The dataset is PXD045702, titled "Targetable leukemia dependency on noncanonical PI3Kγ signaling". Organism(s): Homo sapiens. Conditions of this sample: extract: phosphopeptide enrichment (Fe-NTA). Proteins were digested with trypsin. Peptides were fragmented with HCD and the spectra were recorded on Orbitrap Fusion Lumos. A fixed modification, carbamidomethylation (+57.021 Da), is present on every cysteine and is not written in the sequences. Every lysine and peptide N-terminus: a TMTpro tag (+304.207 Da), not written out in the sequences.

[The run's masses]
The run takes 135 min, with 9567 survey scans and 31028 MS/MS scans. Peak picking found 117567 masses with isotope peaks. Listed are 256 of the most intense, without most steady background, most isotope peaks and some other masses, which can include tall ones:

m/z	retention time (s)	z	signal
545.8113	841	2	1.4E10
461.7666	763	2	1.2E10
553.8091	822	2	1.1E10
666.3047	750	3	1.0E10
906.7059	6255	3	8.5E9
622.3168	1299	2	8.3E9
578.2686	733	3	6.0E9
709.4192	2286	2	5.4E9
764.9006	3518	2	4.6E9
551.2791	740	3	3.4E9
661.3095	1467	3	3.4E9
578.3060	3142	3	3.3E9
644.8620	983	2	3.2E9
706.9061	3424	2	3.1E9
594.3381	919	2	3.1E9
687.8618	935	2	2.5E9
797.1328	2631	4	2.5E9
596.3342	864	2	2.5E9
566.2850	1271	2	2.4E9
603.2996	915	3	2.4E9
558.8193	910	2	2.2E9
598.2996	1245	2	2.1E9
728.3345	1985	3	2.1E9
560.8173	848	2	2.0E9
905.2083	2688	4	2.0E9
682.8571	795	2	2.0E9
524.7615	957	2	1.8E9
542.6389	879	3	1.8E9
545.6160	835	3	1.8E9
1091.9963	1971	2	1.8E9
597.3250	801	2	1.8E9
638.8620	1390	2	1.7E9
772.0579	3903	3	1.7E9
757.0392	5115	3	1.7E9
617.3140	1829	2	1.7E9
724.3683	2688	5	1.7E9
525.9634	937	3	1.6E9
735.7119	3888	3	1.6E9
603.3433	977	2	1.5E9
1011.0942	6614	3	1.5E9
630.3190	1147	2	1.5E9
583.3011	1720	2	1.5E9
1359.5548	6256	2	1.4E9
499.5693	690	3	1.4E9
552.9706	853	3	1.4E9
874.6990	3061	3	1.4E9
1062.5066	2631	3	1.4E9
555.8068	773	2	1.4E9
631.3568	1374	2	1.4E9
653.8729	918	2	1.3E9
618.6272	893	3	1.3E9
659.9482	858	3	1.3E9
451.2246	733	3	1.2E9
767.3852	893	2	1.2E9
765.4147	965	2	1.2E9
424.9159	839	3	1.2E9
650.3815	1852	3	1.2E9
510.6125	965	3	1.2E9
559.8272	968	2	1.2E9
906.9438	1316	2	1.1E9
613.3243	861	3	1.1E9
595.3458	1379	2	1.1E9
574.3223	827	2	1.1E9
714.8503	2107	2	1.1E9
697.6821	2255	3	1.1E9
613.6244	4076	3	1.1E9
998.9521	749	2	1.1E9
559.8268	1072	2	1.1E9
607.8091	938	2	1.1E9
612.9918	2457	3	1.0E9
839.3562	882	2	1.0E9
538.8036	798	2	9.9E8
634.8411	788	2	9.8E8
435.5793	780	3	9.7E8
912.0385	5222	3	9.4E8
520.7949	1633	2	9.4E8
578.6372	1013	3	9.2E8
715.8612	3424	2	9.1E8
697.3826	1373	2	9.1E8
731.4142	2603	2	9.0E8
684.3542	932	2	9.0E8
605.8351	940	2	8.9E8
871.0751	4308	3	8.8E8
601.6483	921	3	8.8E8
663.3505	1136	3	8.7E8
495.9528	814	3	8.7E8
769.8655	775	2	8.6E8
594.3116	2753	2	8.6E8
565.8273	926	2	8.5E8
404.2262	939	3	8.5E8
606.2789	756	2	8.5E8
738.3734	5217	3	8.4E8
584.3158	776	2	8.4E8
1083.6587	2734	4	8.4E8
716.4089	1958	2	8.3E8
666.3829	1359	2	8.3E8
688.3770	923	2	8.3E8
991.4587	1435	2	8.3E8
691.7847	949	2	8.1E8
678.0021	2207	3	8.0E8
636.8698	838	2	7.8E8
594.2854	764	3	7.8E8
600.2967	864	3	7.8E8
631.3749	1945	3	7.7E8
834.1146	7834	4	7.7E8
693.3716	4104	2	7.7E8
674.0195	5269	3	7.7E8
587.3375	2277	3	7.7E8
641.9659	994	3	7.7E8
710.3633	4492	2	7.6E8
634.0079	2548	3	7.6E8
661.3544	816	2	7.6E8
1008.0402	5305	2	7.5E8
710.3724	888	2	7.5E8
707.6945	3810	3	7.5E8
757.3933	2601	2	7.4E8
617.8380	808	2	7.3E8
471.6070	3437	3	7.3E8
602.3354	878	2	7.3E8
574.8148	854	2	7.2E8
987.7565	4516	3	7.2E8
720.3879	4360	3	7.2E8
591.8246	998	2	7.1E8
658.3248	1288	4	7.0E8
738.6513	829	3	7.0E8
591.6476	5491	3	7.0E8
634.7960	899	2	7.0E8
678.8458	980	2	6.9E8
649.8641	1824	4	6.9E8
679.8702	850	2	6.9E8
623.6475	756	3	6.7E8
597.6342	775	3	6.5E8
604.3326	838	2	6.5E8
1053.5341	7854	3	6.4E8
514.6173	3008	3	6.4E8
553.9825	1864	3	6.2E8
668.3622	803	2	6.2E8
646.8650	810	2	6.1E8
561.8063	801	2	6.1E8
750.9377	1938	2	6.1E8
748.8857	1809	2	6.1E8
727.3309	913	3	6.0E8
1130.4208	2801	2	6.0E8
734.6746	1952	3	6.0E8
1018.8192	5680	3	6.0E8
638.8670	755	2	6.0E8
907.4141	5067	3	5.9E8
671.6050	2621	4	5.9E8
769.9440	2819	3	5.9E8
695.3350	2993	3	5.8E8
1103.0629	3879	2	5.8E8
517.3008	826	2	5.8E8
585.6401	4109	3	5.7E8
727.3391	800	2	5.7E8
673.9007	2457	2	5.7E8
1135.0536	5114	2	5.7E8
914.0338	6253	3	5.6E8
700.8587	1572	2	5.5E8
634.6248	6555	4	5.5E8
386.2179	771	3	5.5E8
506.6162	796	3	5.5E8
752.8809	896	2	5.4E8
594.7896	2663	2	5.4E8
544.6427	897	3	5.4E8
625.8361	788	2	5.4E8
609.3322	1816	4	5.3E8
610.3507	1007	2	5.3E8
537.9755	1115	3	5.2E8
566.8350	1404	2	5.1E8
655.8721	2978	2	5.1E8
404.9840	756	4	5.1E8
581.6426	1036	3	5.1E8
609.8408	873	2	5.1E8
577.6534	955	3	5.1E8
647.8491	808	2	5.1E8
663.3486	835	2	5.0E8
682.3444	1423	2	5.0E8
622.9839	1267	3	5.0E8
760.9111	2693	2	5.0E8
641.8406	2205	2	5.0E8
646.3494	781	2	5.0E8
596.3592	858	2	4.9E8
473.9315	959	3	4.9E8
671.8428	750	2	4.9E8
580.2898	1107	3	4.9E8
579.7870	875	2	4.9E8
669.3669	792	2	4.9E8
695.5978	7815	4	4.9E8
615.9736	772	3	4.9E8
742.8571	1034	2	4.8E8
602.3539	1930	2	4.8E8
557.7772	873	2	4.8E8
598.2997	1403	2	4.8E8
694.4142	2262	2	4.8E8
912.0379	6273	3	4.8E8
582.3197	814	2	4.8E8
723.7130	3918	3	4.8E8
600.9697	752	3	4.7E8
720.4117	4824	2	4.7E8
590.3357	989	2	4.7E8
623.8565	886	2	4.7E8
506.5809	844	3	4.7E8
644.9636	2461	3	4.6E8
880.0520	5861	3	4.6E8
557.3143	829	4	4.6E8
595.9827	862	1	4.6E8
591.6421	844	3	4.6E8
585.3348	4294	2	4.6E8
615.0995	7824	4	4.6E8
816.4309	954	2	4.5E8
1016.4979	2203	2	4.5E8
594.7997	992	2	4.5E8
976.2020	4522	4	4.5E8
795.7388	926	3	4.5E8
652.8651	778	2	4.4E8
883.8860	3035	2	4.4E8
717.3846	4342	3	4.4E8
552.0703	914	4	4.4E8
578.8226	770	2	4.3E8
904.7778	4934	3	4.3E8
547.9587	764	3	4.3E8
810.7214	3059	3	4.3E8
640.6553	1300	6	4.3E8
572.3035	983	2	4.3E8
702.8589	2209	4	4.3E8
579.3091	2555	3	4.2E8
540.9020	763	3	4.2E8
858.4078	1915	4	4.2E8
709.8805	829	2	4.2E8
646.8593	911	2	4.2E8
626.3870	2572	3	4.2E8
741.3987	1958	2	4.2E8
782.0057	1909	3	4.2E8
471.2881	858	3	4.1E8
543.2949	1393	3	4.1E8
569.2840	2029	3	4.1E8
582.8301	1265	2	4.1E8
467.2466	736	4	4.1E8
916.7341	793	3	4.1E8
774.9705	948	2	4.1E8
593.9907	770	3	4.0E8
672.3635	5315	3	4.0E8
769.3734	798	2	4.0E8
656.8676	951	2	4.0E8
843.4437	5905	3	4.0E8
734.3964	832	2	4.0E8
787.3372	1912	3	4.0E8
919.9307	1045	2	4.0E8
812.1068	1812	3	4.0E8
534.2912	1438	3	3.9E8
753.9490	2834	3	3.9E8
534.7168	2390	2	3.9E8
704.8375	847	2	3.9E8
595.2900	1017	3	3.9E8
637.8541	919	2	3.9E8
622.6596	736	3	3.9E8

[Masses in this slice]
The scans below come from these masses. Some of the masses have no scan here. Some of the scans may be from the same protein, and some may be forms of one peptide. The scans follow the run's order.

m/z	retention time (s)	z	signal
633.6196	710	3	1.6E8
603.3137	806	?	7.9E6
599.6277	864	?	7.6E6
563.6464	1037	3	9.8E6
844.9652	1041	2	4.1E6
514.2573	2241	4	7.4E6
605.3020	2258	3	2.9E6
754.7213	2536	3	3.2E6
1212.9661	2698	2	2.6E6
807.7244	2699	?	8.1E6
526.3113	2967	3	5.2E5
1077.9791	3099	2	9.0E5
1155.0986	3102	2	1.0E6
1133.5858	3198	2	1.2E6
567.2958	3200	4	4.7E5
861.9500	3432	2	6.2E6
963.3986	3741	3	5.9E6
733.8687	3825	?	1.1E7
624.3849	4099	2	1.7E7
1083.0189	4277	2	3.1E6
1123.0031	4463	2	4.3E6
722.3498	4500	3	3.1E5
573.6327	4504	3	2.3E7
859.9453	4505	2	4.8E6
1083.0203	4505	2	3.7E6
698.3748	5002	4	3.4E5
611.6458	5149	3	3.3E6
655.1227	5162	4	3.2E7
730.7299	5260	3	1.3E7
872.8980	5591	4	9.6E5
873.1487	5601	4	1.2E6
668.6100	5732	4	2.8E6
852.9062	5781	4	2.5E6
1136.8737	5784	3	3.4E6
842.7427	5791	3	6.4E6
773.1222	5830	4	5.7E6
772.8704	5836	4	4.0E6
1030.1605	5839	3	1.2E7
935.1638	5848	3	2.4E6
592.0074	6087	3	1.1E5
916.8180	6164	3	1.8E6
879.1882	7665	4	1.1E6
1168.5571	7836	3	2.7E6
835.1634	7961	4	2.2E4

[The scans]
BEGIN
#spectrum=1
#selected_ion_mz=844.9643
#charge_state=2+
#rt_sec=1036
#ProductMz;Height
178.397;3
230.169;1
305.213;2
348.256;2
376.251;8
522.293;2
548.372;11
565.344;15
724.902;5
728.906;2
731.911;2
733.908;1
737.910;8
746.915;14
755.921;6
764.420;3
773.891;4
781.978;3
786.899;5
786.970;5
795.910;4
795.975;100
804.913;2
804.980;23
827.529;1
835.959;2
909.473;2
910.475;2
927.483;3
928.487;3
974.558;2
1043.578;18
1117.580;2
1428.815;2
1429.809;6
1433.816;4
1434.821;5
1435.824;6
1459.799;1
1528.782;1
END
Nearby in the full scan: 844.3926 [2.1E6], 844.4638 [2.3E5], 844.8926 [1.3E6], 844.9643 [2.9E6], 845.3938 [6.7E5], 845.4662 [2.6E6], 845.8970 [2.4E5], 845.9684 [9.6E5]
Assignments: 548.372 = y2 +PK, 764.420 = b4, 974.558 = b6 +PL, 827.529 = y5-98, 1043.578 = b7-98, 522.293 = b7-98^2, 795.975 = prec-98^2, 835.959 = prec-18^2, 305.213 = tag ion
Top candidate: SSERPLS[Phospho]PK (very likely)

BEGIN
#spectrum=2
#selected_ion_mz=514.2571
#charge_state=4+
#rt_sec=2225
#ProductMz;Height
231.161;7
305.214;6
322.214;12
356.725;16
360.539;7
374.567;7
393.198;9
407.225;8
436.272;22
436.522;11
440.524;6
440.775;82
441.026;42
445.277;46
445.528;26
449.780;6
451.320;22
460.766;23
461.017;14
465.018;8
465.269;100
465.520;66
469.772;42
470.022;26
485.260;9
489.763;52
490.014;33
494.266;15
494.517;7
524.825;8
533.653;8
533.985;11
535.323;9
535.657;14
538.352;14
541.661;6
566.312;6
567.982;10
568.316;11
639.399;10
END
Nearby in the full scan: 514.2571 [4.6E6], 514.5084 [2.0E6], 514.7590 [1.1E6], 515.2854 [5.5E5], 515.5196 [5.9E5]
Assignments: 451.320 = y1 +K, 538.352 = y2 +S, 639.399 = y3 +T, 231.161 = b1^2 +R, 393.198 = b6^3, 524.825 = y7-98^2, 322.214 = b3-98^2, 489.763 = prec-98^4, 305.214 = tag ion, 490.014 = prec-98^4 isotope
Top candidate: RLS[Phospho]S[Phospho]LRAS[Phospho]TSK (likely)

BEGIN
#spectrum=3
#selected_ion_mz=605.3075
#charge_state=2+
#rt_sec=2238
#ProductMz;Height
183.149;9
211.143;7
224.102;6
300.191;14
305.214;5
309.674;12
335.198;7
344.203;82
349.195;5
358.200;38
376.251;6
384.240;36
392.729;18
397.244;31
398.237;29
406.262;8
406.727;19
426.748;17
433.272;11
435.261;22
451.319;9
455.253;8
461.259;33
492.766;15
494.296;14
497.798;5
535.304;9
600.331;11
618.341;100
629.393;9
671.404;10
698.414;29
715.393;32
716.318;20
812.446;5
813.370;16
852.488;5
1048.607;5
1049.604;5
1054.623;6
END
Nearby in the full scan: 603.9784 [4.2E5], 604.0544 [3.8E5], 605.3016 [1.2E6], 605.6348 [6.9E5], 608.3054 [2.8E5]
Assignments: 300.191 = y3 +PLA, 397.244 = y4 +P, 494.296 = y5 +P, 406.262 = b1 +T, 535.304 = b2 +E, 716.318 = b3 +T[Phospho], 813.370 = b4 +P, 618.341 = b3-98, 715.393 = b4-98, 812.446 = b5-98, 305.214 = tag ion
Top candidate: TET[Phospho]PPPLA (near certain)

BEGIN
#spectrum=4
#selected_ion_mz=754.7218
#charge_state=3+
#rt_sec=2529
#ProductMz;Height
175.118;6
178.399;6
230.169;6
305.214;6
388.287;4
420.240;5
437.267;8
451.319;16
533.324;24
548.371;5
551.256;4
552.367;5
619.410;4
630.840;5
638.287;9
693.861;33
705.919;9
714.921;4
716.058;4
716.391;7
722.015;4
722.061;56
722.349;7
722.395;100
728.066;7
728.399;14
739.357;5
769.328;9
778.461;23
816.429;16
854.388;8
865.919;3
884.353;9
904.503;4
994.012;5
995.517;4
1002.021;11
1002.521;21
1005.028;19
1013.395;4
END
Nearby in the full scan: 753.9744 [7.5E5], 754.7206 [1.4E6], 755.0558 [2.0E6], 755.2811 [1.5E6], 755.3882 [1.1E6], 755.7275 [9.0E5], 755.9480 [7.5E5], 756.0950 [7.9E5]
Assignments: 451.319 = y1 +K, 552.367 = y2 +T, 778.461 = y4 +PE, 533.324 = b2 +LD, 630.840 = b8^2, 904.503 = y6-98, 816.429 = y12-98^2, 693.861 = b10-98^2, 722.061 = prec-98^3, 305.214 = tag ion, 722.395 = prec-98^3 isotope
Top candidate: LDIREEAEGS[Phospho]PETK (very likely)

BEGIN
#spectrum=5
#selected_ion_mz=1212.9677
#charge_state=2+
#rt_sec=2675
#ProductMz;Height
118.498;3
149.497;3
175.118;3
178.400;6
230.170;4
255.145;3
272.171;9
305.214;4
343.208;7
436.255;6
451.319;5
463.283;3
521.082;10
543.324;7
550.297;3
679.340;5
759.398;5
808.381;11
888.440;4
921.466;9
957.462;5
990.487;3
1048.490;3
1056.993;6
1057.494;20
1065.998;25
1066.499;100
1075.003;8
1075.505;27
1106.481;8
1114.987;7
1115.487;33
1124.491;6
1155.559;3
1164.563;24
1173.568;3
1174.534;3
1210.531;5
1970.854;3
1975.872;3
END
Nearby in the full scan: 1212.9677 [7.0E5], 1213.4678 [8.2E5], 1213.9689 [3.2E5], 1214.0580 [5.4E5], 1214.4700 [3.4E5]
Assignments: 451.319 = y1 +K, 921.466 = y5-18, 305.214 = tag ion
Top candidate: S[Phospho]CQS[Phospho]GEDEEEDEDK (toss-up)

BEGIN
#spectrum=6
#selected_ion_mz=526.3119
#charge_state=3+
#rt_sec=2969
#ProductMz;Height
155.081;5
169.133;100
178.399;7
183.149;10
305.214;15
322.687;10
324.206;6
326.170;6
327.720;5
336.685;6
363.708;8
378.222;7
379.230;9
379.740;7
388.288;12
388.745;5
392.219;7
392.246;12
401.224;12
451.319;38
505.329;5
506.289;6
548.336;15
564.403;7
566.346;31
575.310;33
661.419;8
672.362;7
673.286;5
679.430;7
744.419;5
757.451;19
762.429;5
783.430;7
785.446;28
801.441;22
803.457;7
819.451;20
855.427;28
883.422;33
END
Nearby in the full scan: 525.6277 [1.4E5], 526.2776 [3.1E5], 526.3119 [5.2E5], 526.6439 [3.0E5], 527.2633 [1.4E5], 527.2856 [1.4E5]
Assignments: 451.319 = y1 +K, 566.346 = y2 +D, 679.430 = y3 +L, 392.246 = b1 +S, 505.329 = b2 +I, 548.336 = y2-18, 661.419 = y3-18, 305.214 = tag ion
Top candidate: SIIS[Phospho]LLDK (very likely)

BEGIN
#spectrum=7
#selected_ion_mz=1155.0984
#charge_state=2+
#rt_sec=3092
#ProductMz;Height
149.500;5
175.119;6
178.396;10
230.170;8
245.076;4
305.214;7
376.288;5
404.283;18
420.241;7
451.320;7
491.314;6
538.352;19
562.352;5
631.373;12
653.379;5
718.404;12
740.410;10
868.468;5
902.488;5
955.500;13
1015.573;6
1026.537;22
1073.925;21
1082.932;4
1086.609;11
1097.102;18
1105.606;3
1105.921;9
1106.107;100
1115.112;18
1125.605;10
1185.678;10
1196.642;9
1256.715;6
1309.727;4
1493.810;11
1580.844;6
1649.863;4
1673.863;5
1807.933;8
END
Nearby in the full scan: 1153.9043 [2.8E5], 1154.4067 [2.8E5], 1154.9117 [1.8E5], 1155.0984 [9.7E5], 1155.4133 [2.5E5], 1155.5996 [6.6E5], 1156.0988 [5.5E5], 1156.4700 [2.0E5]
Assignments: 451.320 = y1 +K, 538.352 = y2 +S, 653.379 = y3 +D, 740.410 = y4 +S, 868.468 = y5 +Q, 955.500 = y6 +S, 1026.537 = y7 +A, 1125.605 = y8 +V, 1196.642 = y9 +A, 1309.727 = y10 +L, 1493.810 = y12 +PS, 1580.844 = y13 +S, 404.283 = b1 +V, 491.314 = b2 +S, 562.352 = b3 +A, 1649.863 = y14-98, 1807.933 = y16-98, 631.373 = b4-98, 718.404 = b5-98, 902.488 = b7-98, 1015.573 = b8-98, 1086.609 = b9-98, 1185.678 = b10-98, 1256.715 = b11-98, 1673.863 = b15-98, 376.288 = a1, 1106.107 = prec-98^2, 305.214 = tag ion
Top candidate: VSAS[Phospho]SPSLAVASQSDSK (likely) or VSASS[Phospho]PSLAVASQSDSK (long shot)

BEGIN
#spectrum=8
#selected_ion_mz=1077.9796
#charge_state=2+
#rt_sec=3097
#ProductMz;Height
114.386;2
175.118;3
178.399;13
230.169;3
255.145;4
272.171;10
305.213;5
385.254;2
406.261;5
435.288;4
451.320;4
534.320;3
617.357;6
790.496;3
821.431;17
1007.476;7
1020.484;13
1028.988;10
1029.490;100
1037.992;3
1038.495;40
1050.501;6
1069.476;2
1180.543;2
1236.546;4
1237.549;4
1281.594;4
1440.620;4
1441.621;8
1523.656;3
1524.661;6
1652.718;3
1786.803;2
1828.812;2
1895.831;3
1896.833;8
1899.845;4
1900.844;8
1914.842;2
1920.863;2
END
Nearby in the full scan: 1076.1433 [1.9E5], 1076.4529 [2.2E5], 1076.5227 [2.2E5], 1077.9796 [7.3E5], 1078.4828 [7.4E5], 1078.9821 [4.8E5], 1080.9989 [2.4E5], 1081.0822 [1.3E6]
Assignments: 175.118 = y1 +R, 272.171 = y2 +P, 385.254 = y3 +I, 821.431 = y6 +YCL, 1050.501 = y9 +GGD, 1440.620 = y12 +CTE, 406.261 = b1 +T, 534.320 = b2 +Q, 255.145 = y2-17, 1523.656 = y13-98, 617.357 = b3-98, 1007.476 = b6-98, 1236.546 = b9-98, 1028.988 = prec-98^2, 305.213 = tag ion, 1237.549 = b9-98 isotope
Top candidate: TQT[Phospho]CTEGGDYCLIPR (near certain)

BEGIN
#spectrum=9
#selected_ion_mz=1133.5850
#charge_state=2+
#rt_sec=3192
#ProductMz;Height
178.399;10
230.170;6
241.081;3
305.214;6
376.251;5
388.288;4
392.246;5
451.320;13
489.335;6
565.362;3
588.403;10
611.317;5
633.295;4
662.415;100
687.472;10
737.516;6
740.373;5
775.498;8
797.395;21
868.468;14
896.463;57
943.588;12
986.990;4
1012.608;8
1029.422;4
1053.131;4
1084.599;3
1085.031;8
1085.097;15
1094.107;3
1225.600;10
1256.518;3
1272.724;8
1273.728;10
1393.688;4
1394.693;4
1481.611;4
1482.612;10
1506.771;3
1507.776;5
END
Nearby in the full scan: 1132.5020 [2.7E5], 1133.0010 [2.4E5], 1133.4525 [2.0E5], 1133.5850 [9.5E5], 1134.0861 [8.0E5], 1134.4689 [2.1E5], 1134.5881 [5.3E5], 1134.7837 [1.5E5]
Assignments: 451.320 = y1 +K, 565.362 = y2 +N, 662.415 = y3 +P, 775.498 = y4 +I, 943.588 = y6 +PA, 392.246 = b1 +S, 740.373 = b5, 797.395 = b6 +G, 896.463 = b7 +V, 1012.608 = y7-98, 1272.724 = y9-98, 1225.600 = b10-98, 1393.688 = b12-98, 1506.771 = b13-98, 868.468 = a7, 1084.599 = prec-98^2, 305.214 = tag ion, 1273.728 = y9-98 isotope, 1394.693 = b12-98 isotope, 1507.776 = b13-98 isotope
Top candidate: SSSSSGVPYS[Phospho]PAIPNK (near certain)

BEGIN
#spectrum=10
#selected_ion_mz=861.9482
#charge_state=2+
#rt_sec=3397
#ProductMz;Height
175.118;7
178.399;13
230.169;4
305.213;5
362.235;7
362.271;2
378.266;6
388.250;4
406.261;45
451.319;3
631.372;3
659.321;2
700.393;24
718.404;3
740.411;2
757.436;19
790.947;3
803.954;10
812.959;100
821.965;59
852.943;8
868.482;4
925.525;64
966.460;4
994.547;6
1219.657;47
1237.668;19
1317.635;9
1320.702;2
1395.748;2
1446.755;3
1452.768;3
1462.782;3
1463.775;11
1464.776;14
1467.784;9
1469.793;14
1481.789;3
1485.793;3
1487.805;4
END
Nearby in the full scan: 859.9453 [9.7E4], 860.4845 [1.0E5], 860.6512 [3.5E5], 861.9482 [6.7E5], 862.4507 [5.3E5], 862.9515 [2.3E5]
Assignments: 175.118 = y1 +R, 757.436 = y6, 925.525 = y8 +PA, 1317.635 = y11 +PQS[Phospho], 659.321 = y11^2, 406.261 = b1 +T, 631.372 = b3 +PQ, 966.460 = b6 +S[Phospho]PA, 740.411 = y6-17, 994.547 = y9-98, 1219.657 = y11-98, 700.393 = b4-98, 868.482 = b6-98, 378.266 = a1, 812.959 = prec-98^2, 852.943 = prec-18^2, 305.213 = tag ion
Top candidate: TPQS[Phospho]PAPCVLLR (very likely)

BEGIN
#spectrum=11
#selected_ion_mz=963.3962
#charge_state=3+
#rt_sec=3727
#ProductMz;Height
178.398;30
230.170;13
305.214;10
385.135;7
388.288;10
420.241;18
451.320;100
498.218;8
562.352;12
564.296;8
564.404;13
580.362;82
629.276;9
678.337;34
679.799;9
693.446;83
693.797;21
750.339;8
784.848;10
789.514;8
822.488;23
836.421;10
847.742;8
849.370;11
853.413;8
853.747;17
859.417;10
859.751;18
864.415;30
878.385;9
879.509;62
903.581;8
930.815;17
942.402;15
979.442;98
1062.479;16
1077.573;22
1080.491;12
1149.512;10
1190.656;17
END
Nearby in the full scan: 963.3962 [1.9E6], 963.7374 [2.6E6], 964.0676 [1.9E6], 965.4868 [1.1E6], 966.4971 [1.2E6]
Assignments: 451.320 = y1 +K, 580.362 = y2 +E, 693.446 = y3 +L, 822.488 = y4 +E, 879.509 = y5 +G, 420.241 = b1 +D, 564.296 = b3 +SG, 678.337 = b4 +N, 864.415 = b5 +W, 979.442 = b6 +D, 1080.491 = b7 +T, 562.352 = y2-18, 1077.573 = y7-98, 1190.656 = y8-98, 1062.479 = b7-18, 1149.512 = b8-98, 836.421 = a5, 305.214 = tag ion
Top candidate: DSGNWDTS[Phospho]GS[Phospho]ELS[Phospho]EGELEK (very likely)

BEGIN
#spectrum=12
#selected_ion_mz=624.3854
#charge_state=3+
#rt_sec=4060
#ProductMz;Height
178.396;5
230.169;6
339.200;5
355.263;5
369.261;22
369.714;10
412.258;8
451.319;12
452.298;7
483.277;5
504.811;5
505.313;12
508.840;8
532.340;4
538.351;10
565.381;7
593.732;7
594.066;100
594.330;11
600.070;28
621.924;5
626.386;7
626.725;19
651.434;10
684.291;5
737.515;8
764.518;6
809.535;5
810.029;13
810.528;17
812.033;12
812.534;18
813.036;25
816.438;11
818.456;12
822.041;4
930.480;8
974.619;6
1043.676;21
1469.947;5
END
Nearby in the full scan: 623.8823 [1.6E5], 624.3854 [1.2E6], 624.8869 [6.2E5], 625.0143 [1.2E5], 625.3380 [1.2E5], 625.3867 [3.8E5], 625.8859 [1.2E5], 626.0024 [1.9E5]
Assignments: no assignments
Top candidate: no confident match

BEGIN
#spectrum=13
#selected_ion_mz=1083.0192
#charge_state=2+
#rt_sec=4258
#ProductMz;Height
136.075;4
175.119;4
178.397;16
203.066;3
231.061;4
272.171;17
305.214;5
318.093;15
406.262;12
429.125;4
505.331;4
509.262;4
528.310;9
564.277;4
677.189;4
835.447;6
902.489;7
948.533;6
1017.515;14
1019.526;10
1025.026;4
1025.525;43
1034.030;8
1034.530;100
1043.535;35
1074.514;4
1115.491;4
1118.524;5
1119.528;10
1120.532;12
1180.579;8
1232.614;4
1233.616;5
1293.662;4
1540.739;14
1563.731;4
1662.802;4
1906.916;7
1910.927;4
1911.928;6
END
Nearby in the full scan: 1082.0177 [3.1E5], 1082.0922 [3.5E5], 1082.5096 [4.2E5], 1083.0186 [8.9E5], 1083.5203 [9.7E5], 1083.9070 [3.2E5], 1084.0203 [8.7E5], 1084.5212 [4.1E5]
Assignments: 175.119 = y1 +R, 272.171 = y2 +P, 564.277 = y4 +YE, 1119.528 = y9, 1232.614 = y10 +L, 406.262 = b1 +T, 505.331 = b2 +V, 835.447 = b6-98, 948.533 = b7-98, 1034.030 = prec-98^2, 1074.514 = prec-17^2, 136.075 = immonium Y, 305.214 = tag ion, 1120.532 = y9 isotope, 1233.616 = y10 isotope
Top candidate: TVSSSS[Phospho]LPSLEEYEPR (long shot) or TVSS[Phospho]SSLPSLEEYEPR (long shot) or TVS[Phospho]SSSLPSLEEYEPR (long shot) or TVSSS[Phospho]SLPSLEEYEPR (long shot)

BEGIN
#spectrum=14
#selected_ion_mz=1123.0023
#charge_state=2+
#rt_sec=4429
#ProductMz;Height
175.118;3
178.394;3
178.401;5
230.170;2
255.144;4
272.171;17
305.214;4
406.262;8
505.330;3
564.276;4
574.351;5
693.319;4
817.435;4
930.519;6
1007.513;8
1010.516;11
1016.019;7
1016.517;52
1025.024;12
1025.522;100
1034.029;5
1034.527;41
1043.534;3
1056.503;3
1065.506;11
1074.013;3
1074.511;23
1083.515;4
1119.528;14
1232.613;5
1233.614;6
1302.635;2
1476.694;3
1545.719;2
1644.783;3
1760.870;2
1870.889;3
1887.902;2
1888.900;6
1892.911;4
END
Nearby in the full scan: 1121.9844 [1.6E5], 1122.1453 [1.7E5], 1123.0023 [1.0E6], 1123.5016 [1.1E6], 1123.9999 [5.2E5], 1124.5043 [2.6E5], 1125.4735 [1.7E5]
Assignments: 175.118 = y1 +R, 272.171 = y2 +P, 564.276 = y4 +YE, 693.319 = y5 +E, 1119.528 = y9, 1232.613 = y10 +L, 406.262 = b1 +T, 505.330 = b2 +V, 255.144 = y2-17, 574.351 = b3-98, 1074.013 = prec-98^2, 305.214 = tag ion, 1233.614 = y10 isotope
Top candidate: TVS[Phospho]SS[Phospho]SLPSLEEYEPR (long shot) or TVS[Phospho]SSS[Phospho]LPSLEEYEPR (long shot) or TVS[Phospho]S[Phospho]SSLPSLEEYEPR (long shot)

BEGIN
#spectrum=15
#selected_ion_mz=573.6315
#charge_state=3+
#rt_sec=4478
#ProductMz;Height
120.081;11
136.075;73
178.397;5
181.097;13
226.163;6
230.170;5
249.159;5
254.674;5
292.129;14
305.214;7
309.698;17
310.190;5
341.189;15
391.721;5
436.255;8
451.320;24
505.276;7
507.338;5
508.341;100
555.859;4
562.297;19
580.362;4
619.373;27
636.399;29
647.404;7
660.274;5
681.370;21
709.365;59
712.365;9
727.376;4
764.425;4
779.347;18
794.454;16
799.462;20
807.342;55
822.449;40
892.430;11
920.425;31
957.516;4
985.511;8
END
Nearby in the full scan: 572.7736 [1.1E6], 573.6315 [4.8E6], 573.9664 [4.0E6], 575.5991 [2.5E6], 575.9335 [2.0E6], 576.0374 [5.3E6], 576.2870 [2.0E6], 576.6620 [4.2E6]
Assignments: 451.320 = y1 +K, 226.163 = y1^2, 508.341 = y2 +G, 254.674 = y2^2, 636.399 = y3 +Q, 799.462 = y4 +Y, 436.255 = b1 +M, 660.274 = b3 +S[Phospho]G, 807.342 = b4 +F, 920.425 = b5 +I, 619.373 = y3-17, 310.190 = y3-17^2, 391.721 = y4-17^2, 505.276 = b2-98, 562.297 = b3-98, 709.365 = b4-98, 822.449 = b5-98, 985.511 = b6-98, 779.347 = a4, 892.430 = a5, 292.129 = internal-YQ, 120.081 = immonium F, 136.075 = immonium Y, 305.214 = tag ion
Top candidate: MS[Phospho]GFIYQGK (near certain)

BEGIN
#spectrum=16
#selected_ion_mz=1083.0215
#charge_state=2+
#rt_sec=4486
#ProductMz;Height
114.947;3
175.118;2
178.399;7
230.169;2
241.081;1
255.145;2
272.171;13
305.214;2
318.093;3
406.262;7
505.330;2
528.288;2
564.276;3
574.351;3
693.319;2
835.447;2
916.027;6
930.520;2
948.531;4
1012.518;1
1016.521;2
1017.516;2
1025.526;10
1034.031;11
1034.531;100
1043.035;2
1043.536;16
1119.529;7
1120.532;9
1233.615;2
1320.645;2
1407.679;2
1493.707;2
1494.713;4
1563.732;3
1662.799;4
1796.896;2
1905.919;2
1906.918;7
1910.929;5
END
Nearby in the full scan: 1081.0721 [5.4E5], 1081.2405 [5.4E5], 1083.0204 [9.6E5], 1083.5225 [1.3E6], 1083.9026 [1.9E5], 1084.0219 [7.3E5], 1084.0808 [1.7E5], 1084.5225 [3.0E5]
Assignments: 175.118 = y1 +R, 272.171 = y2 +P, 564.276 = y4 +YE, 693.319 = y5 +E, 1119.529 = y9, 1493.707 = y13, 406.262 = b1 +T, 505.330 = b2 +V, 255.145 = y2-17, 574.351 = b3-98, 835.447 = b6-98, 948.531 = b7-98, 1034.031 = prec-98^2, 305.214 = tag ion, 1120.532 = y9 isotope
Top candidate: TVS[Phospho]SSSLPSLEEYEPR (very likely)

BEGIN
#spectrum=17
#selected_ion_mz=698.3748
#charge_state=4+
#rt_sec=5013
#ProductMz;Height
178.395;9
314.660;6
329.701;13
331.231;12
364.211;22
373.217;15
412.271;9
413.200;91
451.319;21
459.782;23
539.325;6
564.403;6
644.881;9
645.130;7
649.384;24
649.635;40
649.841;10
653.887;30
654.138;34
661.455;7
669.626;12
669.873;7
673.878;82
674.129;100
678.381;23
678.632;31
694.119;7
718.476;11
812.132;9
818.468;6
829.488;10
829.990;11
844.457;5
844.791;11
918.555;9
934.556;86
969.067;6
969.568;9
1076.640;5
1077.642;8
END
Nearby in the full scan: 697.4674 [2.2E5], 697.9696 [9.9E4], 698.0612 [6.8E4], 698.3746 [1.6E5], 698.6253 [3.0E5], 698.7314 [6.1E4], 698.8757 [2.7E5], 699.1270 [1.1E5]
Assignments: 451.319 = y1 +K, 564.403 = y2 +L, 661.455 = y3 +P, 331.231 = y3^2, 718.476 = y4 +G, 829.488 = y12^2, 934.556 = y14^2 +PI, 314.660 = b2^2 +RS[Phospho], 969.067 = y15-98^2, 329.701 = b3-98^2, 413.200 = b4-98^2, 673.878 = prec-98^4, 694.119 = prec-17^4, 674.129 = prec-98^4 isotope, 829.990 = y12^2 isotope, 969.568 = y15-98^2 isotope
Top candidate: RS[Phospho]QS[Phospho]PINCIRPSVLGPLK (very likely)

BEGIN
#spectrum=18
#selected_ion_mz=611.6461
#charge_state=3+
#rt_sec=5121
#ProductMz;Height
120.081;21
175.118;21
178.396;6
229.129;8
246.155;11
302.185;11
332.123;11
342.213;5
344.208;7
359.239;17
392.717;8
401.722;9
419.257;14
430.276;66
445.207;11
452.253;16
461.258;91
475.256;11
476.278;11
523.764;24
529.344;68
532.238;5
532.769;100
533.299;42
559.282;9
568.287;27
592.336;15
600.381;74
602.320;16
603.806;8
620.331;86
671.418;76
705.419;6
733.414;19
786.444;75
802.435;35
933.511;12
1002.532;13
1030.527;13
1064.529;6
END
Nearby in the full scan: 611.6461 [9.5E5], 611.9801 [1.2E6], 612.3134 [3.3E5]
Assignments: 175.118 = y1 +R, 246.155 = y2 +A, 359.239 = y3 +L, 430.276 = y4 +A, 529.344 = y5 +V, 600.381 = y6 +A, 671.418 = y7 +A, 786.444 = y8 +D, 933.511 = y9 +F, 419.257 = b1 +N, 476.278 = b2 +G, 533.299 = b3 +G, 620.331 = b4 +S, 733.414 = b5 +L, 229.129 = y2-17, 342.213 = y3-17, 1002.532 = y10-98, 602.320 = b4-18, 802.435 = b6-98, 1064.529 = b8-98, 592.336 = a4, 705.419 = a5, 120.081 = immonium F
Top candidate: NGGSLS[Phospho]FDAAVALAR (near certain)

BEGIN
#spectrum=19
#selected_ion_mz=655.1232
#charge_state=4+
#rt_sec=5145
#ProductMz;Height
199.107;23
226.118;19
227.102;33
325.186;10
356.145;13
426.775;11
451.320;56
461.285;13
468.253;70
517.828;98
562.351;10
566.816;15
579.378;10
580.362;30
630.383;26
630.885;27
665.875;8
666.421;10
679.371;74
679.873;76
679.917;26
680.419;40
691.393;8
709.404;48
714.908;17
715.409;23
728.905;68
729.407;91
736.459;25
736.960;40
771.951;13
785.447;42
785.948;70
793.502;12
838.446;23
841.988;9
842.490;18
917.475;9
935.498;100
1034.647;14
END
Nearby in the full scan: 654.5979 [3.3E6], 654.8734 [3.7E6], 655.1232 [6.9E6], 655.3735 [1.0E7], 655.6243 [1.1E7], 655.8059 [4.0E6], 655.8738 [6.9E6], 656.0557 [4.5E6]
Assignments: 451.320 = y1 +K, 580.362 = y2 +E, 709.404 = y3 +E, 838.446 = y4 +E, 935.498 = y5 +P, 468.253 = y5^2, 426.775 = b2^2 +KD, 566.816 = b4^2 +S[Phospho]I, 679.371 = b6^2 +PQ, 728.905 = b7^2 +V, 785.447 = b8^2 +L, 841.988 = b9^2 +L, 562.351 = y2-18, 691.393 = y3-18, 461.285 = b3-98^2, 1034.647 = b4-98, 517.828 = b4-98^2, 630.383 = b6-98^2, 679.917 = b7-98^2, 736.459 = b8-98^2, 199.107 = internal-PE-28, 226.118 = internal-PQ, 227.102 = internal-PE, 325.186 = internal-PQV, 356.145 = internal-PEE, 630.885 = b6-98^2 isotope, 679.873 = b6^2 isotope, 680.419 = b7-98^2 isotope, 729.407 = b7^2 isotope, 736.960 = b8-98^2 isotope, 785.948 = b8^2 isotope, 842.490 = b9^2 isotope
Top candidate: KDS[Phospho]IPQVLLPEEEK (near certain)

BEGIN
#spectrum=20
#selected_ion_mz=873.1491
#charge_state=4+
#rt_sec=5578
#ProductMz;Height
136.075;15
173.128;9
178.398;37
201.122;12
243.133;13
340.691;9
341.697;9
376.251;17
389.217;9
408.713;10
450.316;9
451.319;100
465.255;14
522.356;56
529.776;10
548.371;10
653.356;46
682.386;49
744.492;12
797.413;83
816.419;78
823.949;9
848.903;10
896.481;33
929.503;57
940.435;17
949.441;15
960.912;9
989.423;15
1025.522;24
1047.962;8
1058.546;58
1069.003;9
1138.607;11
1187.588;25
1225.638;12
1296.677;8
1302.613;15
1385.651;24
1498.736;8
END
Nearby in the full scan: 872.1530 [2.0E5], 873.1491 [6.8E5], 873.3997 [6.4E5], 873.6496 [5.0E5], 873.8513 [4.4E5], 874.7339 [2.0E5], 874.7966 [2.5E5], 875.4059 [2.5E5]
Assignments: 451.319 = y1 +K, 522.356 = y2 +A, 682.386 = y3 +C, 341.697 = y3^2, 797.413 = y4 +D, 896.481 = y5 +V, 1025.522 = y6 +E, 1138.607 = y7 +L, 1225.638 = y8 +S, 1296.677 = y9 +A, 376.251 = b1 +A, 653.356 = b4 +GGY, 816.419 = b5 +Y, 929.503 = b6 +L, 1058.546 = b7 +E, 1187.588 = b8 +E, 1302.613 = b9 +D, 1385.651 = b10-18, 1498.736 = b11-18, 173.128 = internal-SL-28, 201.122 = internal-SL, 243.133 = internal-LE, 136.075 = immonium Y
Top candidate: AGGYYLEEDTLS[Phospho]EGS[Phospho]GVASLEVDCAK selected as M+1 (toss-up) or AGGYYLEEDT[Phospho]LS[Phospho]EGSGVASLEVDCAK selected as M+1 (long shot) or AGGYYLEEDT[Phospho]LSEGS[Phospho]GVASLEVDCAK selected as M+1 (long shot)

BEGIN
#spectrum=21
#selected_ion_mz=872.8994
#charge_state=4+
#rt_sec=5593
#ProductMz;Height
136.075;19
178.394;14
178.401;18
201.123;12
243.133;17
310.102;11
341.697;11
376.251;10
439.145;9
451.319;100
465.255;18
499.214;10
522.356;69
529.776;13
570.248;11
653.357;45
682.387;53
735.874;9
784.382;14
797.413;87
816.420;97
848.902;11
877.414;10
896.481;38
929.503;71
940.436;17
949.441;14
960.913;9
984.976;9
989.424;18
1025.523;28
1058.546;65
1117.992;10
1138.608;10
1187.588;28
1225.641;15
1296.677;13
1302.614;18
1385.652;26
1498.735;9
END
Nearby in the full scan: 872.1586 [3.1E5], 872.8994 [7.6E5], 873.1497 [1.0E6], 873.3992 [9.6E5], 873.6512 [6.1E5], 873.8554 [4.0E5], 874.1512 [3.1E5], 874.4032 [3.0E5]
Assignments: 451.319 = y1 +K, 522.356 = y2 +A, 682.387 = y3 +C, 341.697 = y3^2, 797.413 = y4 +D, 896.481 = y5 +V, 1025.523 = y6 +E, 1138.608 = y7 +L, 1225.641 = y8 +S, 1296.677 = y9 +A, 376.251 = b1 +A, 653.357 = b4 +GGY, 816.420 = b5 +Y, 929.503 = b6 +L, 1058.546 = b7 +E, 1187.588 = b8 +E, 1302.614 = b9 +D, 1385.652 = b10-18, 1498.735 = b11-18, 201.123 = internal-SL, 243.133 = internal-LE, 136.075 = immonium Y
Top candidate: AGGYYLEEDTLS[Phospho]EGS[Phospho]GVASLEVDCAK (toss-up) or AGGYYLEEDT[Phospho]LS[Phospho]EGSGVASLEVDCAK (long shot) or AGGYYLEEDT[Phospho]LSEGS[Phospho]GVASLEVDCAK (long shot)

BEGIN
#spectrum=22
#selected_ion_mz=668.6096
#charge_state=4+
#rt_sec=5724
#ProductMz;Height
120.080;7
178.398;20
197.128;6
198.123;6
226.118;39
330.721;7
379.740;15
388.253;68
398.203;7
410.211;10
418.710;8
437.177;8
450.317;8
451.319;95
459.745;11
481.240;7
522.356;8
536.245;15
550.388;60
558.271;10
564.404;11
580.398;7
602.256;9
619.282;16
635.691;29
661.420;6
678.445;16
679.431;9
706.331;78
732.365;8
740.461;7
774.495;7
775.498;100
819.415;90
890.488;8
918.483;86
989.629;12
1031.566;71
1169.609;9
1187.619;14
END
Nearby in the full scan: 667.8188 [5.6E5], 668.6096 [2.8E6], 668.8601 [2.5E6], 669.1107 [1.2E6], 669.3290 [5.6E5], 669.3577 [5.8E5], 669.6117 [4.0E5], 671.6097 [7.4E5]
Assignments: 451.319 = y1 +K, 550.388 = y2 +V, 678.445 = y3 +Q, 775.498 = y4 +P, 388.253 = y4^2, 989.629 = y6 +TL, 706.331 = b4, 819.415 = b5 +L, 918.483 = b6 +V, 1031.566 = b7 +L, 661.420 = y3-17, 379.740 = y4-17^2, 1187.619 = b9-98, 890.488 = a6, 198.123 = internal-PQ-28, 226.118 = internal-PQ, 398.203 = internal-PSNV
Top candidate: DNGDLVLSS[Phospho]PSNVTLPQVK (likely) or DNGDLVLSSPS[Phospho]NVTLPQVK (long shot) or DNGDLVLS[Phospho]SPSNVTLPQVK (long shot)

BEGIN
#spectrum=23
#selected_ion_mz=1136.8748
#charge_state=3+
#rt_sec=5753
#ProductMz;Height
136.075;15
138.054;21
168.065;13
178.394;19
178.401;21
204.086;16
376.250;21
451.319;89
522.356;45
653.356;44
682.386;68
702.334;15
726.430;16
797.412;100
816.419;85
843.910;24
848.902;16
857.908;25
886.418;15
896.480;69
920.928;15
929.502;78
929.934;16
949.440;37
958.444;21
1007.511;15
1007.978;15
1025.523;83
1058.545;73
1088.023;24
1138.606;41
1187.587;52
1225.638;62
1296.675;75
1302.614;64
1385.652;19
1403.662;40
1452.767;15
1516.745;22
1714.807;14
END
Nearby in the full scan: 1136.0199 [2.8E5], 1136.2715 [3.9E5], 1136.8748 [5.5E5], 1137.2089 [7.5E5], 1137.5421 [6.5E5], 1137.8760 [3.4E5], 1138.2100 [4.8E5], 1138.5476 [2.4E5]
Assignments: 451.319 = y1 +K, 522.356 = y2 +A, 682.386 = y3 +C, 797.412 = y4 +D, 896.480 = y5 +V, 1025.523 = y6 +E, 1138.606 = y7 +L, 1225.638 = y8 +S, 1296.675 = y9 +A, 1452.767 = y11 +GV, 376.250 = b1 +A, 653.356 = b4 +GGY, 816.419 = b5 +Y, 929.502 = b6 +L, 1058.545 = b7 +E, 1187.587 = b8 +E, 1302.614 = b9 +D, 1403.662 = b10 +T, 1516.745 = b11 +L, 1007.511 = y6-18, 1385.652 = b10-18, 1714.807 = b13-98, 136.075 = immonium Y
Top candidate: AGGYYLEEDTLS[Phospho]EGSGVASLEVDCAK (very likely)

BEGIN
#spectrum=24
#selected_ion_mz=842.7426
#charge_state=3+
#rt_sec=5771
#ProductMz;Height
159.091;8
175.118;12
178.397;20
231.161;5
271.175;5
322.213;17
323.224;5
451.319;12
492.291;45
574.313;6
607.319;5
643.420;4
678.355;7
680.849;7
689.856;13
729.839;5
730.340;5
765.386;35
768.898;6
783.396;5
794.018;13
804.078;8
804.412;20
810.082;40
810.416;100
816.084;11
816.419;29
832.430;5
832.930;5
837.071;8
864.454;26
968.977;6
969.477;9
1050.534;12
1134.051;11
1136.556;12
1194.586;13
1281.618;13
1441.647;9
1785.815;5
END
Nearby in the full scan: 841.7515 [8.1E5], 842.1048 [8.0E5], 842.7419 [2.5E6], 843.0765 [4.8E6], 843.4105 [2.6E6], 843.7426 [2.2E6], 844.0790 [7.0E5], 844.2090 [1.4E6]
Assignments: 175.118 = y1 +R, 492.291 = y4 +GFL, 607.319 = y5 +D, 678.355 = y6 +A, 765.386 = y7 +S, 864.454 = y8 +V, 1050.534 = y9 +W, 1194.586 = y11 +GS, 1281.618 = y12 +S, 1441.647 = y13 +C, 1785.815 = y17, 231.161 = b1^2 +R, 271.175 = y2-17, 643.420 = b3-98, 322.213 = b3-98^2, 574.313 = b8-98^2, 689.856 = b11-98^2, 729.839 = b11-18^2, 832.430 = b13-98^2, 968.977 = b16-98^2, 810.082 = prec-98^3, 837.071 = prec-17^3, 159.091 = immonium W, 730.340 = b11-18^2 isotope, 810.416 = prec-98^3 isotope, 832.930 = b13-98^2 isotope, 969.477 = b16-98^2 isotope
Top candidate: RLS[Phospho]GSSLCSGSWVSADGFLR (very likely)

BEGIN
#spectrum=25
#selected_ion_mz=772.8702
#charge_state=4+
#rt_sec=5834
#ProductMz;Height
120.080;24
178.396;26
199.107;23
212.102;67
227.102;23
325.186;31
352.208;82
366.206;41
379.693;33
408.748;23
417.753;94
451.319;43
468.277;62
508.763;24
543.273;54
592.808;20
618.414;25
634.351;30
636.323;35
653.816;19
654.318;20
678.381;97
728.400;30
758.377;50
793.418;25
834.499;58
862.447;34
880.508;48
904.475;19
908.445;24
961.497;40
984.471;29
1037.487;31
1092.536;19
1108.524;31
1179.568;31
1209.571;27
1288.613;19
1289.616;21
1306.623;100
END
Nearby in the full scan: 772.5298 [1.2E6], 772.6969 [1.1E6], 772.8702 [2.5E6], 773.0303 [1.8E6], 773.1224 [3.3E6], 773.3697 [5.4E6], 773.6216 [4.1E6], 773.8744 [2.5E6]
Assignments: 793.418 = y6, 908.445 = y7 +D, 1037.487 = y8 +E, 1108.524 = y9 +A, 1209.571 = y10 +T, 1306.623 = y11 +P, 653.816 = y11^2, 468.277 = b1 +Y, 1288.613 = y11-18, 758.377 = y13-18^2, 634.351 = b3-98, 325.186 = internal-PNL, 654.318 = y11^2 isotope, 1289.616 = y11-18 isotope
Top candidate: YPS[Phospho]PPMGSVSAPNLPTAEDNLEYVR (very likely)

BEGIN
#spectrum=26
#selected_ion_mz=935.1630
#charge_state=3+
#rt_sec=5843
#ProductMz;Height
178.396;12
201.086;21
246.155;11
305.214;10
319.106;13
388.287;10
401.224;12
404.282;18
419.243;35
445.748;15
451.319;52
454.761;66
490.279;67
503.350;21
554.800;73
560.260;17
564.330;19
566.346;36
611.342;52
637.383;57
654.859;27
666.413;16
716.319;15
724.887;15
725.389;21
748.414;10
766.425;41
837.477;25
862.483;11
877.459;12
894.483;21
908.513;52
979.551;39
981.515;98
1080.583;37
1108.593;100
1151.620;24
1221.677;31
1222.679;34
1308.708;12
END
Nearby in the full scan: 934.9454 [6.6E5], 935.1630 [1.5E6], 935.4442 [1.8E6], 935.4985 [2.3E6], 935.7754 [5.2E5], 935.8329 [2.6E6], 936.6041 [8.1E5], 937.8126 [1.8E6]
Assignments: 451.319 = y1 +K, 566.346 = y2 +D, 637.383 = y3 +A, 766.425 = y4 +E, 894.483 = y5 +Q, 981.515 = y6 +S, 1080.583 = y7 +V, 1151.620 = y8 +A, 404.282 = b1 +V, 503.350 = b2 +V, 666.413 = b3 +Y, 837.477 = b6 +GGG, 908.513 = b7 +A, 979.551 = b8 +A, 1108.593 = b9 +E, 1221.677 = b10 +I, 1308.708 = b11 +S, 748.414 = y4-18, 877.459 = y5-17, 201.086 = internal-AE, 319.106 = internal-SCA, 305.214 = tag ion, 1222.679 = b10 isotope
Top candidate: VVYGGGAAEISCALAVSQEADK (near certain)

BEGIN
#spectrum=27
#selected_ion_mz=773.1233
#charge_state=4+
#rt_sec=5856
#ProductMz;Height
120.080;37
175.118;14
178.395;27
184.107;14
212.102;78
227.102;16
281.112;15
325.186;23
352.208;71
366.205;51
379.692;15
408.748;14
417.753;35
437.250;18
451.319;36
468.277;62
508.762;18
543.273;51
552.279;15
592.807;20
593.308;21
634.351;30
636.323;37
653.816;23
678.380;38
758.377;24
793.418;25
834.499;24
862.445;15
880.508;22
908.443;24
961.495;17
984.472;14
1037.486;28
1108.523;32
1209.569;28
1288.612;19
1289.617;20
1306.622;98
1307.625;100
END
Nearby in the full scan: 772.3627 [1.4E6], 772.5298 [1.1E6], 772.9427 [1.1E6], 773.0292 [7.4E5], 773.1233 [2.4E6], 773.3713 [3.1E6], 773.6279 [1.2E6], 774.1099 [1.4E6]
Assignments: 175.118 = y1 +R, 437.250 = y3 +YV, 793.418 = y6 +NLE, 908.443 = y7 +D, 1037.486 = y8 +E, 1108.523 = y9 +A, 1209.569 = y10 +T, 1306.622 = y11 +P, 653.816 = y11^2, 468.277 = b1 +Y, 1288.612 = y11-18, 758.377 = y13-18^2, 634.351 = b3-98, 325.186 = internal-PNL, 1289.617 = y11-18 isotope, 1307.625 = y11 isotope
Top candidate: YPS[Phospho]PPMGSVSAPNLPTAEDNLEYVR selected as M+1 (very likely)

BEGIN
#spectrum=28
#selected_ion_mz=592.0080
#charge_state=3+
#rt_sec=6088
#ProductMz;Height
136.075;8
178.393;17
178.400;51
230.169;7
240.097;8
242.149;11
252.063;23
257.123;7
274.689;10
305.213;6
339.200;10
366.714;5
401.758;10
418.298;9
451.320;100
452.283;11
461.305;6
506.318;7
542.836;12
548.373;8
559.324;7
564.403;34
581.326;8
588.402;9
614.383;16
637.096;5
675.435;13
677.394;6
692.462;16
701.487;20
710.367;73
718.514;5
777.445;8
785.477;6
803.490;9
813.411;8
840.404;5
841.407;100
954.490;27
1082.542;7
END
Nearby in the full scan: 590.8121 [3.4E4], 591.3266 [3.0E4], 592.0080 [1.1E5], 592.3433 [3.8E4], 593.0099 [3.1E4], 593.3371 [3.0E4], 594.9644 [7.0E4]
Assignments: 451.320 = y1 +K, 564.403 = y2 +I, 692.462 = y3 +Q, 452.283 = b1 +F, 581.326 = b2 +E, 710.367 = b3 +E, 841.407 = b4 +M, 954.490 = b5 +I, 1082.542 = b6 +Q, 675.435 = y3-17, 803.490 = y4-17, 813.411 = a4, 242.149 = internal-IQ, 257.123 = internal-QQ, 305.213 = tag ion
Top candidate: FEEMIQQIK (near certain)

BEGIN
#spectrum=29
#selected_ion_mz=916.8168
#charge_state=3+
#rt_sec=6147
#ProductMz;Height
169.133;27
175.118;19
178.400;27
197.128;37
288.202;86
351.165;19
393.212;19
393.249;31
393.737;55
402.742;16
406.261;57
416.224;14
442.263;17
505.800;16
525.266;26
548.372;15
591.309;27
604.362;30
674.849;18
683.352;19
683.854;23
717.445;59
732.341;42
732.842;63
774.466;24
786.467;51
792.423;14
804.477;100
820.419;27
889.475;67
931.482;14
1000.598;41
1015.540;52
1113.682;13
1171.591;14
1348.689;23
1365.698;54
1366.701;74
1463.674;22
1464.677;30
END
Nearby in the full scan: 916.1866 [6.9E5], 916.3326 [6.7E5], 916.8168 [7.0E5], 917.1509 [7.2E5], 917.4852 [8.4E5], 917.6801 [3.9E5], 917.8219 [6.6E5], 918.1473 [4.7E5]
Assignments: 175.118 = y1 +R, 288.202 = y2 +I, 591.309 = y5 +TSD, 1015.540 = y9, 1463.674 = y13, 732.341 = y13^2, 406.261 = b1 +T, 604.362 = b3 +PT, 717.445 = b4 +I, 804.477 = b5 +S, 1000.598 = b7 +PV, 1113.682 = b8 +I, 1171.591 = y11-98, 1365.698 = y13-98, 683.352 = y13-98^2, 786.467 = b5-18, 169.133 = internal-PV-28, 197.128 = internal-PV, 683.854 = y13-98^2 isotope, 732.842 = y13^2 isotope, 1366.701 = y13-98 isotope, 1464.677 = y13 isotope
Top candidate: TPTISPVITAPPSS[Phospho]PVLDTSDIR (likely) or TPTISPVITAPPS[Phospho]SPVLDTSDIR (long shot)

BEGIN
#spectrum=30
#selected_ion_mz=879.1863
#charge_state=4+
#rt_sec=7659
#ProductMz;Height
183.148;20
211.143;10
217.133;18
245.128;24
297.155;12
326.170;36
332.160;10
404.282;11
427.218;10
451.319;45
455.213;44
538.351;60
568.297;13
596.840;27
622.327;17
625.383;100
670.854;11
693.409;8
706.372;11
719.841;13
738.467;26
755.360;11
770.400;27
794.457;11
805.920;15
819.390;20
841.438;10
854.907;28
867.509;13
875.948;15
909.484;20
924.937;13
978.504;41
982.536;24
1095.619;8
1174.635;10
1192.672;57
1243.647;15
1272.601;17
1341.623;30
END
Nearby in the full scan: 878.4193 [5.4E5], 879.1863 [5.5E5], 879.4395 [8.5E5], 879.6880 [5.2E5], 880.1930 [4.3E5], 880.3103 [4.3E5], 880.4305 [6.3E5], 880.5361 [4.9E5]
Assignments: 451.319 = y1 +K, 538.351 = y2 +S, 625.383 = y3 +S, 738.467 = y4 +L, 867.509 = y5 +E, 982.536 = y6 +D, 1095.619 = y7 +L, 1192.672 = y8 +P, 596.840 = y8^2, 404.282 = b1 +V, 693.409 = b4 +STT, 794.457 = b5 +T, 909.484 = b6 +D, 1272.601 = b9 +S[Phospho]PV, 978.504 = b7-98, 1174.635 = b9-98, 1341.623 = b10-98, 183.148 = internal-IP-28, 211.143 = internal-IP, 217.133 = internal-PF-28, 245.128 = internal-PF, 297.155 = internal-PAQ, 326.170 = internal-PLD, 332.160 = internal-SPF, 455.213 = internal-PLDE, 568.297 = internal-PLDEL
Top candidate: VSTTTDS[Phospho]PVS[Phospho]PAQAASPFIPLDELSSK (near certain)

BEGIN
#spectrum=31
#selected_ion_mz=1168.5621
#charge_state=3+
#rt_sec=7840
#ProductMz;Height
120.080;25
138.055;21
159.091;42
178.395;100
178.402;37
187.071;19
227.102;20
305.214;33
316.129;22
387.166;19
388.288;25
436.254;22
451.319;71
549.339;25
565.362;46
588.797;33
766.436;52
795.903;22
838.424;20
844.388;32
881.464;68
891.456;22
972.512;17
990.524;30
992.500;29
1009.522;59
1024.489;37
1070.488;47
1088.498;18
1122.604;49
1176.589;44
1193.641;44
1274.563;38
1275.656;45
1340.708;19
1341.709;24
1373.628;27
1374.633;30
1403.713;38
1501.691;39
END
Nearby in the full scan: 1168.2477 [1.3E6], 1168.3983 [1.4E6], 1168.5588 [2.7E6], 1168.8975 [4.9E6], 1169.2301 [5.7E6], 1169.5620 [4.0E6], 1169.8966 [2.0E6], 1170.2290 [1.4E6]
Assignments: 451.319 = y1 +K, 565.362 = y2 +N, 766.436 = y4 +SN, 881.464 = y5 +D, 1009.522 = y6 +Q, 1122.604 = y7 +L, 1193.641 = y8 +A, 1340.708 = y9 +F, 436.254 = b1 +M, 549.339 = b2 +L, 1088.498 = b7, 1274.563 = b9 +GE, 1373.628 = b10 +V, 1501.691 = b11 +Q, 992.500 = y6-17, 891.456 = b6-98, 990.524 = b7-98, 1070.488 = b7-18, 1176.589 = b9-98, 1275.656 = b10-98, 1403.713 = b11-98, 187.071 = internal-EG, 316.129 = internal-WE, 387.166 = internal-WEA, 120.080 = immonium F, 159.091 = immonium W, 305.214 = tag ion, 1341.709 = y9 isotope, 1374.633 = b10 isotope
Top candidate: MLS[Phospho]EGSVGEVQWEAEFFALQDSNNK (very likely) or MLSEGS[Phospho]VGEVQWEAEFFALQDSNNK (long shot)

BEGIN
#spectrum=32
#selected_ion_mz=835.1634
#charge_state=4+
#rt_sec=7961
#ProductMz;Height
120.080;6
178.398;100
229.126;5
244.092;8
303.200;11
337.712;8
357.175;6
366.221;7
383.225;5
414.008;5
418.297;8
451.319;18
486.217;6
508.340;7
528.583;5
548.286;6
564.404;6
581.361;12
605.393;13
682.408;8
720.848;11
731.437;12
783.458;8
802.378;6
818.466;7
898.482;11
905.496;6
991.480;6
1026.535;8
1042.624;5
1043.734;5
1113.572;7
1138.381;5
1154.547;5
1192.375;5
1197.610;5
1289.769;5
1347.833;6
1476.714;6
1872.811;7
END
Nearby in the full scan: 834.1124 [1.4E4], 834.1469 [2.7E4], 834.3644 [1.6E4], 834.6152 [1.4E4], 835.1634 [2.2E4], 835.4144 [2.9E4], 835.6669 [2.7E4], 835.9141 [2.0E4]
Assignments: 451.319 = y1 +K, 508.340 = y2 +G, 605.393 = y3 +P, 303.200 = y3^2, 418.297 = b1 +L, 581.361 = b2 +Y, 682.408 = b3 +T, 783.458 = b4 +T, 898.482 = b5 +D, 1026.535 = b6 +Q, 1113.572 = b7 +S, 1476.714 = b10 +TFD, 337.712 = y4-98^2, 731.437 = y5-98, 366.221 = y5-98^2, 818.466 = y6-98, 905.496 = y7-98, 244.092 = internal-DQ, 357.175 = internal-LQD, 486.217 = internal-QDLE, 120.080 = immonium F
Top candidate: LYTTDQSTFDILQDLEFSSGS[Phospho]PGK (near certain)

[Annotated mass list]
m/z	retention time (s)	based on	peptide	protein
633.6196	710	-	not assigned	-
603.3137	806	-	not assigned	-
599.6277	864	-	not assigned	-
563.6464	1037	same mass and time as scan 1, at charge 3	SSERPLS[Phospho]PK	ARHGEF6
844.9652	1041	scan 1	SSERPLS[Phospho]PK	ARHGEF6
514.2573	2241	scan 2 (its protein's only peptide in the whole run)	RLS[Phospho]S[Phospho]LRAS[Phospho]TSK (uncertain)	RPS6, if the peptide is right (rests on one peptide)
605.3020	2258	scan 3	TET[Phospho]PPPLA	LSM12
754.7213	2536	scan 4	LDIREEAEGS[Phospho]PETK	ARHGAP30
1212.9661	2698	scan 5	S[Phospho]CQS[Phospho]GEDEEEDEDK (uncertain)	RYR3, if the peptide is right
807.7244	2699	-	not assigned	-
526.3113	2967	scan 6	SIIS[Phospho]LLDK	RYR3 (or a close relative)
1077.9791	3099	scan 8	TQT[Phospho]CTEGGDYCLIPR	ARHGAP30
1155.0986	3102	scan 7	VSAS[Phospho]SPSLAVASQSDSK (site uncertain)	NR3C1
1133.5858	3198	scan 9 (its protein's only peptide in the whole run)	SSSSSGVPYS[Phospho]PAIPNK	EXOC7 (rests on one peptide)
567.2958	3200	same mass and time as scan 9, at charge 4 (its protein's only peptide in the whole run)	SSSSSGVPYS[Phospho]PAIPNK	EXOC7 (rests on one peptide)
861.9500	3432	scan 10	TPQS[Phospho]PAPCVLLR	FHOD1
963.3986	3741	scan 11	DSGNWDTS[Phospho]GS[Phospho]ELS[Phospho]EGELEK	PRPF40A
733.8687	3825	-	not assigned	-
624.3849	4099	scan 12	not assigned	-
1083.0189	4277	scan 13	TVSSSS[Phospho]LPSLEEYEPR (site uncertain)	HELZ
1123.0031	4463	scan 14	TVS[Phospho]SS[Phospho]SLPSLEEYEPR (site uncertain)	HELZ
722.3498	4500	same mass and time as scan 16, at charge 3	TVS[Phospho]SSSLPSLEEYEPR	HELZ
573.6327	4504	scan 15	MS[Phospho]GFIYQGK	ARHGEF6 (or a close relative)
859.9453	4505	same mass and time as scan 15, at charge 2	MS[Phospho]GFIYQGK	ARHGEF6 (or a close relative)
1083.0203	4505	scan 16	TVS[Phospho]SSSLPSLEEYEPR	HELZ
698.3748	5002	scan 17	RS[Phospho]QS[Phospho]PINCIRPSVLGPLK	PABIR1
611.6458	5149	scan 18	NGGSLS[Phospho]FDAAVALAR	ARHGAP30
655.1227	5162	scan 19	KDS[Phospho]IPQVLLPEEEK	ARHGEF6
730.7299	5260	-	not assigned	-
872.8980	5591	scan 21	AGGYYLEEDTLS[Phospho]EGS[Phospho]GVASLEVDCAK (site uncertain)	ARHGAP30
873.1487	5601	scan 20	AGGYYLEEDTLS[Phospho]EGS[Phospho]GVASLEVDCAK selected as M+1 (site uncertain)	ARHGAP30
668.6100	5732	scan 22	DNGDLVLSS[Phospho]PSNVTLPQVK (site uncertain)	NR3C1
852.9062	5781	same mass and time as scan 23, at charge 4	AGGYYLEEDTLS[Phospho]EGSGVASLEVDCAK	ARHGAP30
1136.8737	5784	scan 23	AGGYYLEEDTLS[Phospho]EGSGVASLEVDCAK	ARHGAP30
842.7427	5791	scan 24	RLS[Phospho]GSSLCSGSWVSADGFLR	PRPF40A
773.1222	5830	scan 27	YPS[Phospho]PPMGSVSAPNLPTAEDNLEYVR selected as M+1	CRKL
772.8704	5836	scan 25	YPS[Phospho]PPMGSVSAPNLPTAEDNLEYVR	CRKL
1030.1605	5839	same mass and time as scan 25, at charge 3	YPS[Phospho]PPMGSVSAPNLPTAEDNLEYVR	CRKL
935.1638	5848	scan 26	VVYGGGAAEISCALAVSQEADK	CCT5
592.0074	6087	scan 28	FEEMIQQIK	CCT5
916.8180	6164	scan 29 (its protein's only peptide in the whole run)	TPTISPVITAPPSS[Phospho]PVLDTSDIR (site uncertain)	BICD1 (rests on one peptide)
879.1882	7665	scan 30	VSTTTDS[Phospho]PVS[Phospho]PAQAASPFIPLDELSSK	PABIR1
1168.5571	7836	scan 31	MLS[Phospho]EGSVGEVQWEAEFFALQDSNNK (site uncertain)	HOMER3
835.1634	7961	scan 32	LYTTDQSTFDILQDLEFSSGS[Phospho]PGK	NR3C1

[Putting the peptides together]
- Scans 1, 15 and 19: 3 peptides of Rho guanine nucleotide exchange factor 6 (ARHGEF6, Q15052). These scans cover residues 219-227, 487-495 and 682-695 of its 776 residues. 1 of the peptides could also come from a close relative.
- Scans 4, 8, 18, 20, 21 and 23: 4 peptides of Rho GTPase-activating protein 30 (ARHGAP30, Q7Z6I6). These scans cover residues 669-682, 851-876, 991-1005 and 1018-1032 of its 1101 residues.
- Scans 7, 22 and 32: 3 peptides of Glucocorticoid receptor (NR3C1, P04150). These scans cover residues 41-57, 183-206 and 259-277 of its 777 residues.
- Scans 11 and 24: 2 peptides of Pre-mRNA-processing factor 40 homolog A (PRPF40A, O75400). These scans cover residues 32-51 and 926-944 of its 957 residues.
- Scans 17 and 30: 2 peptides of PPP2R1A-PPP2R2A-interacting phosphatase regulator 1 (PABIR1, Q96E09). These scans cover residues 186-203 and 261-287 of its 287 residues.
- Scans 26 and 28: 2 peptides of T-complex protein 1 subunit epsilon (CCT5, P48643). These scans cover residues 285-293 and 418-439 of its 541 residues.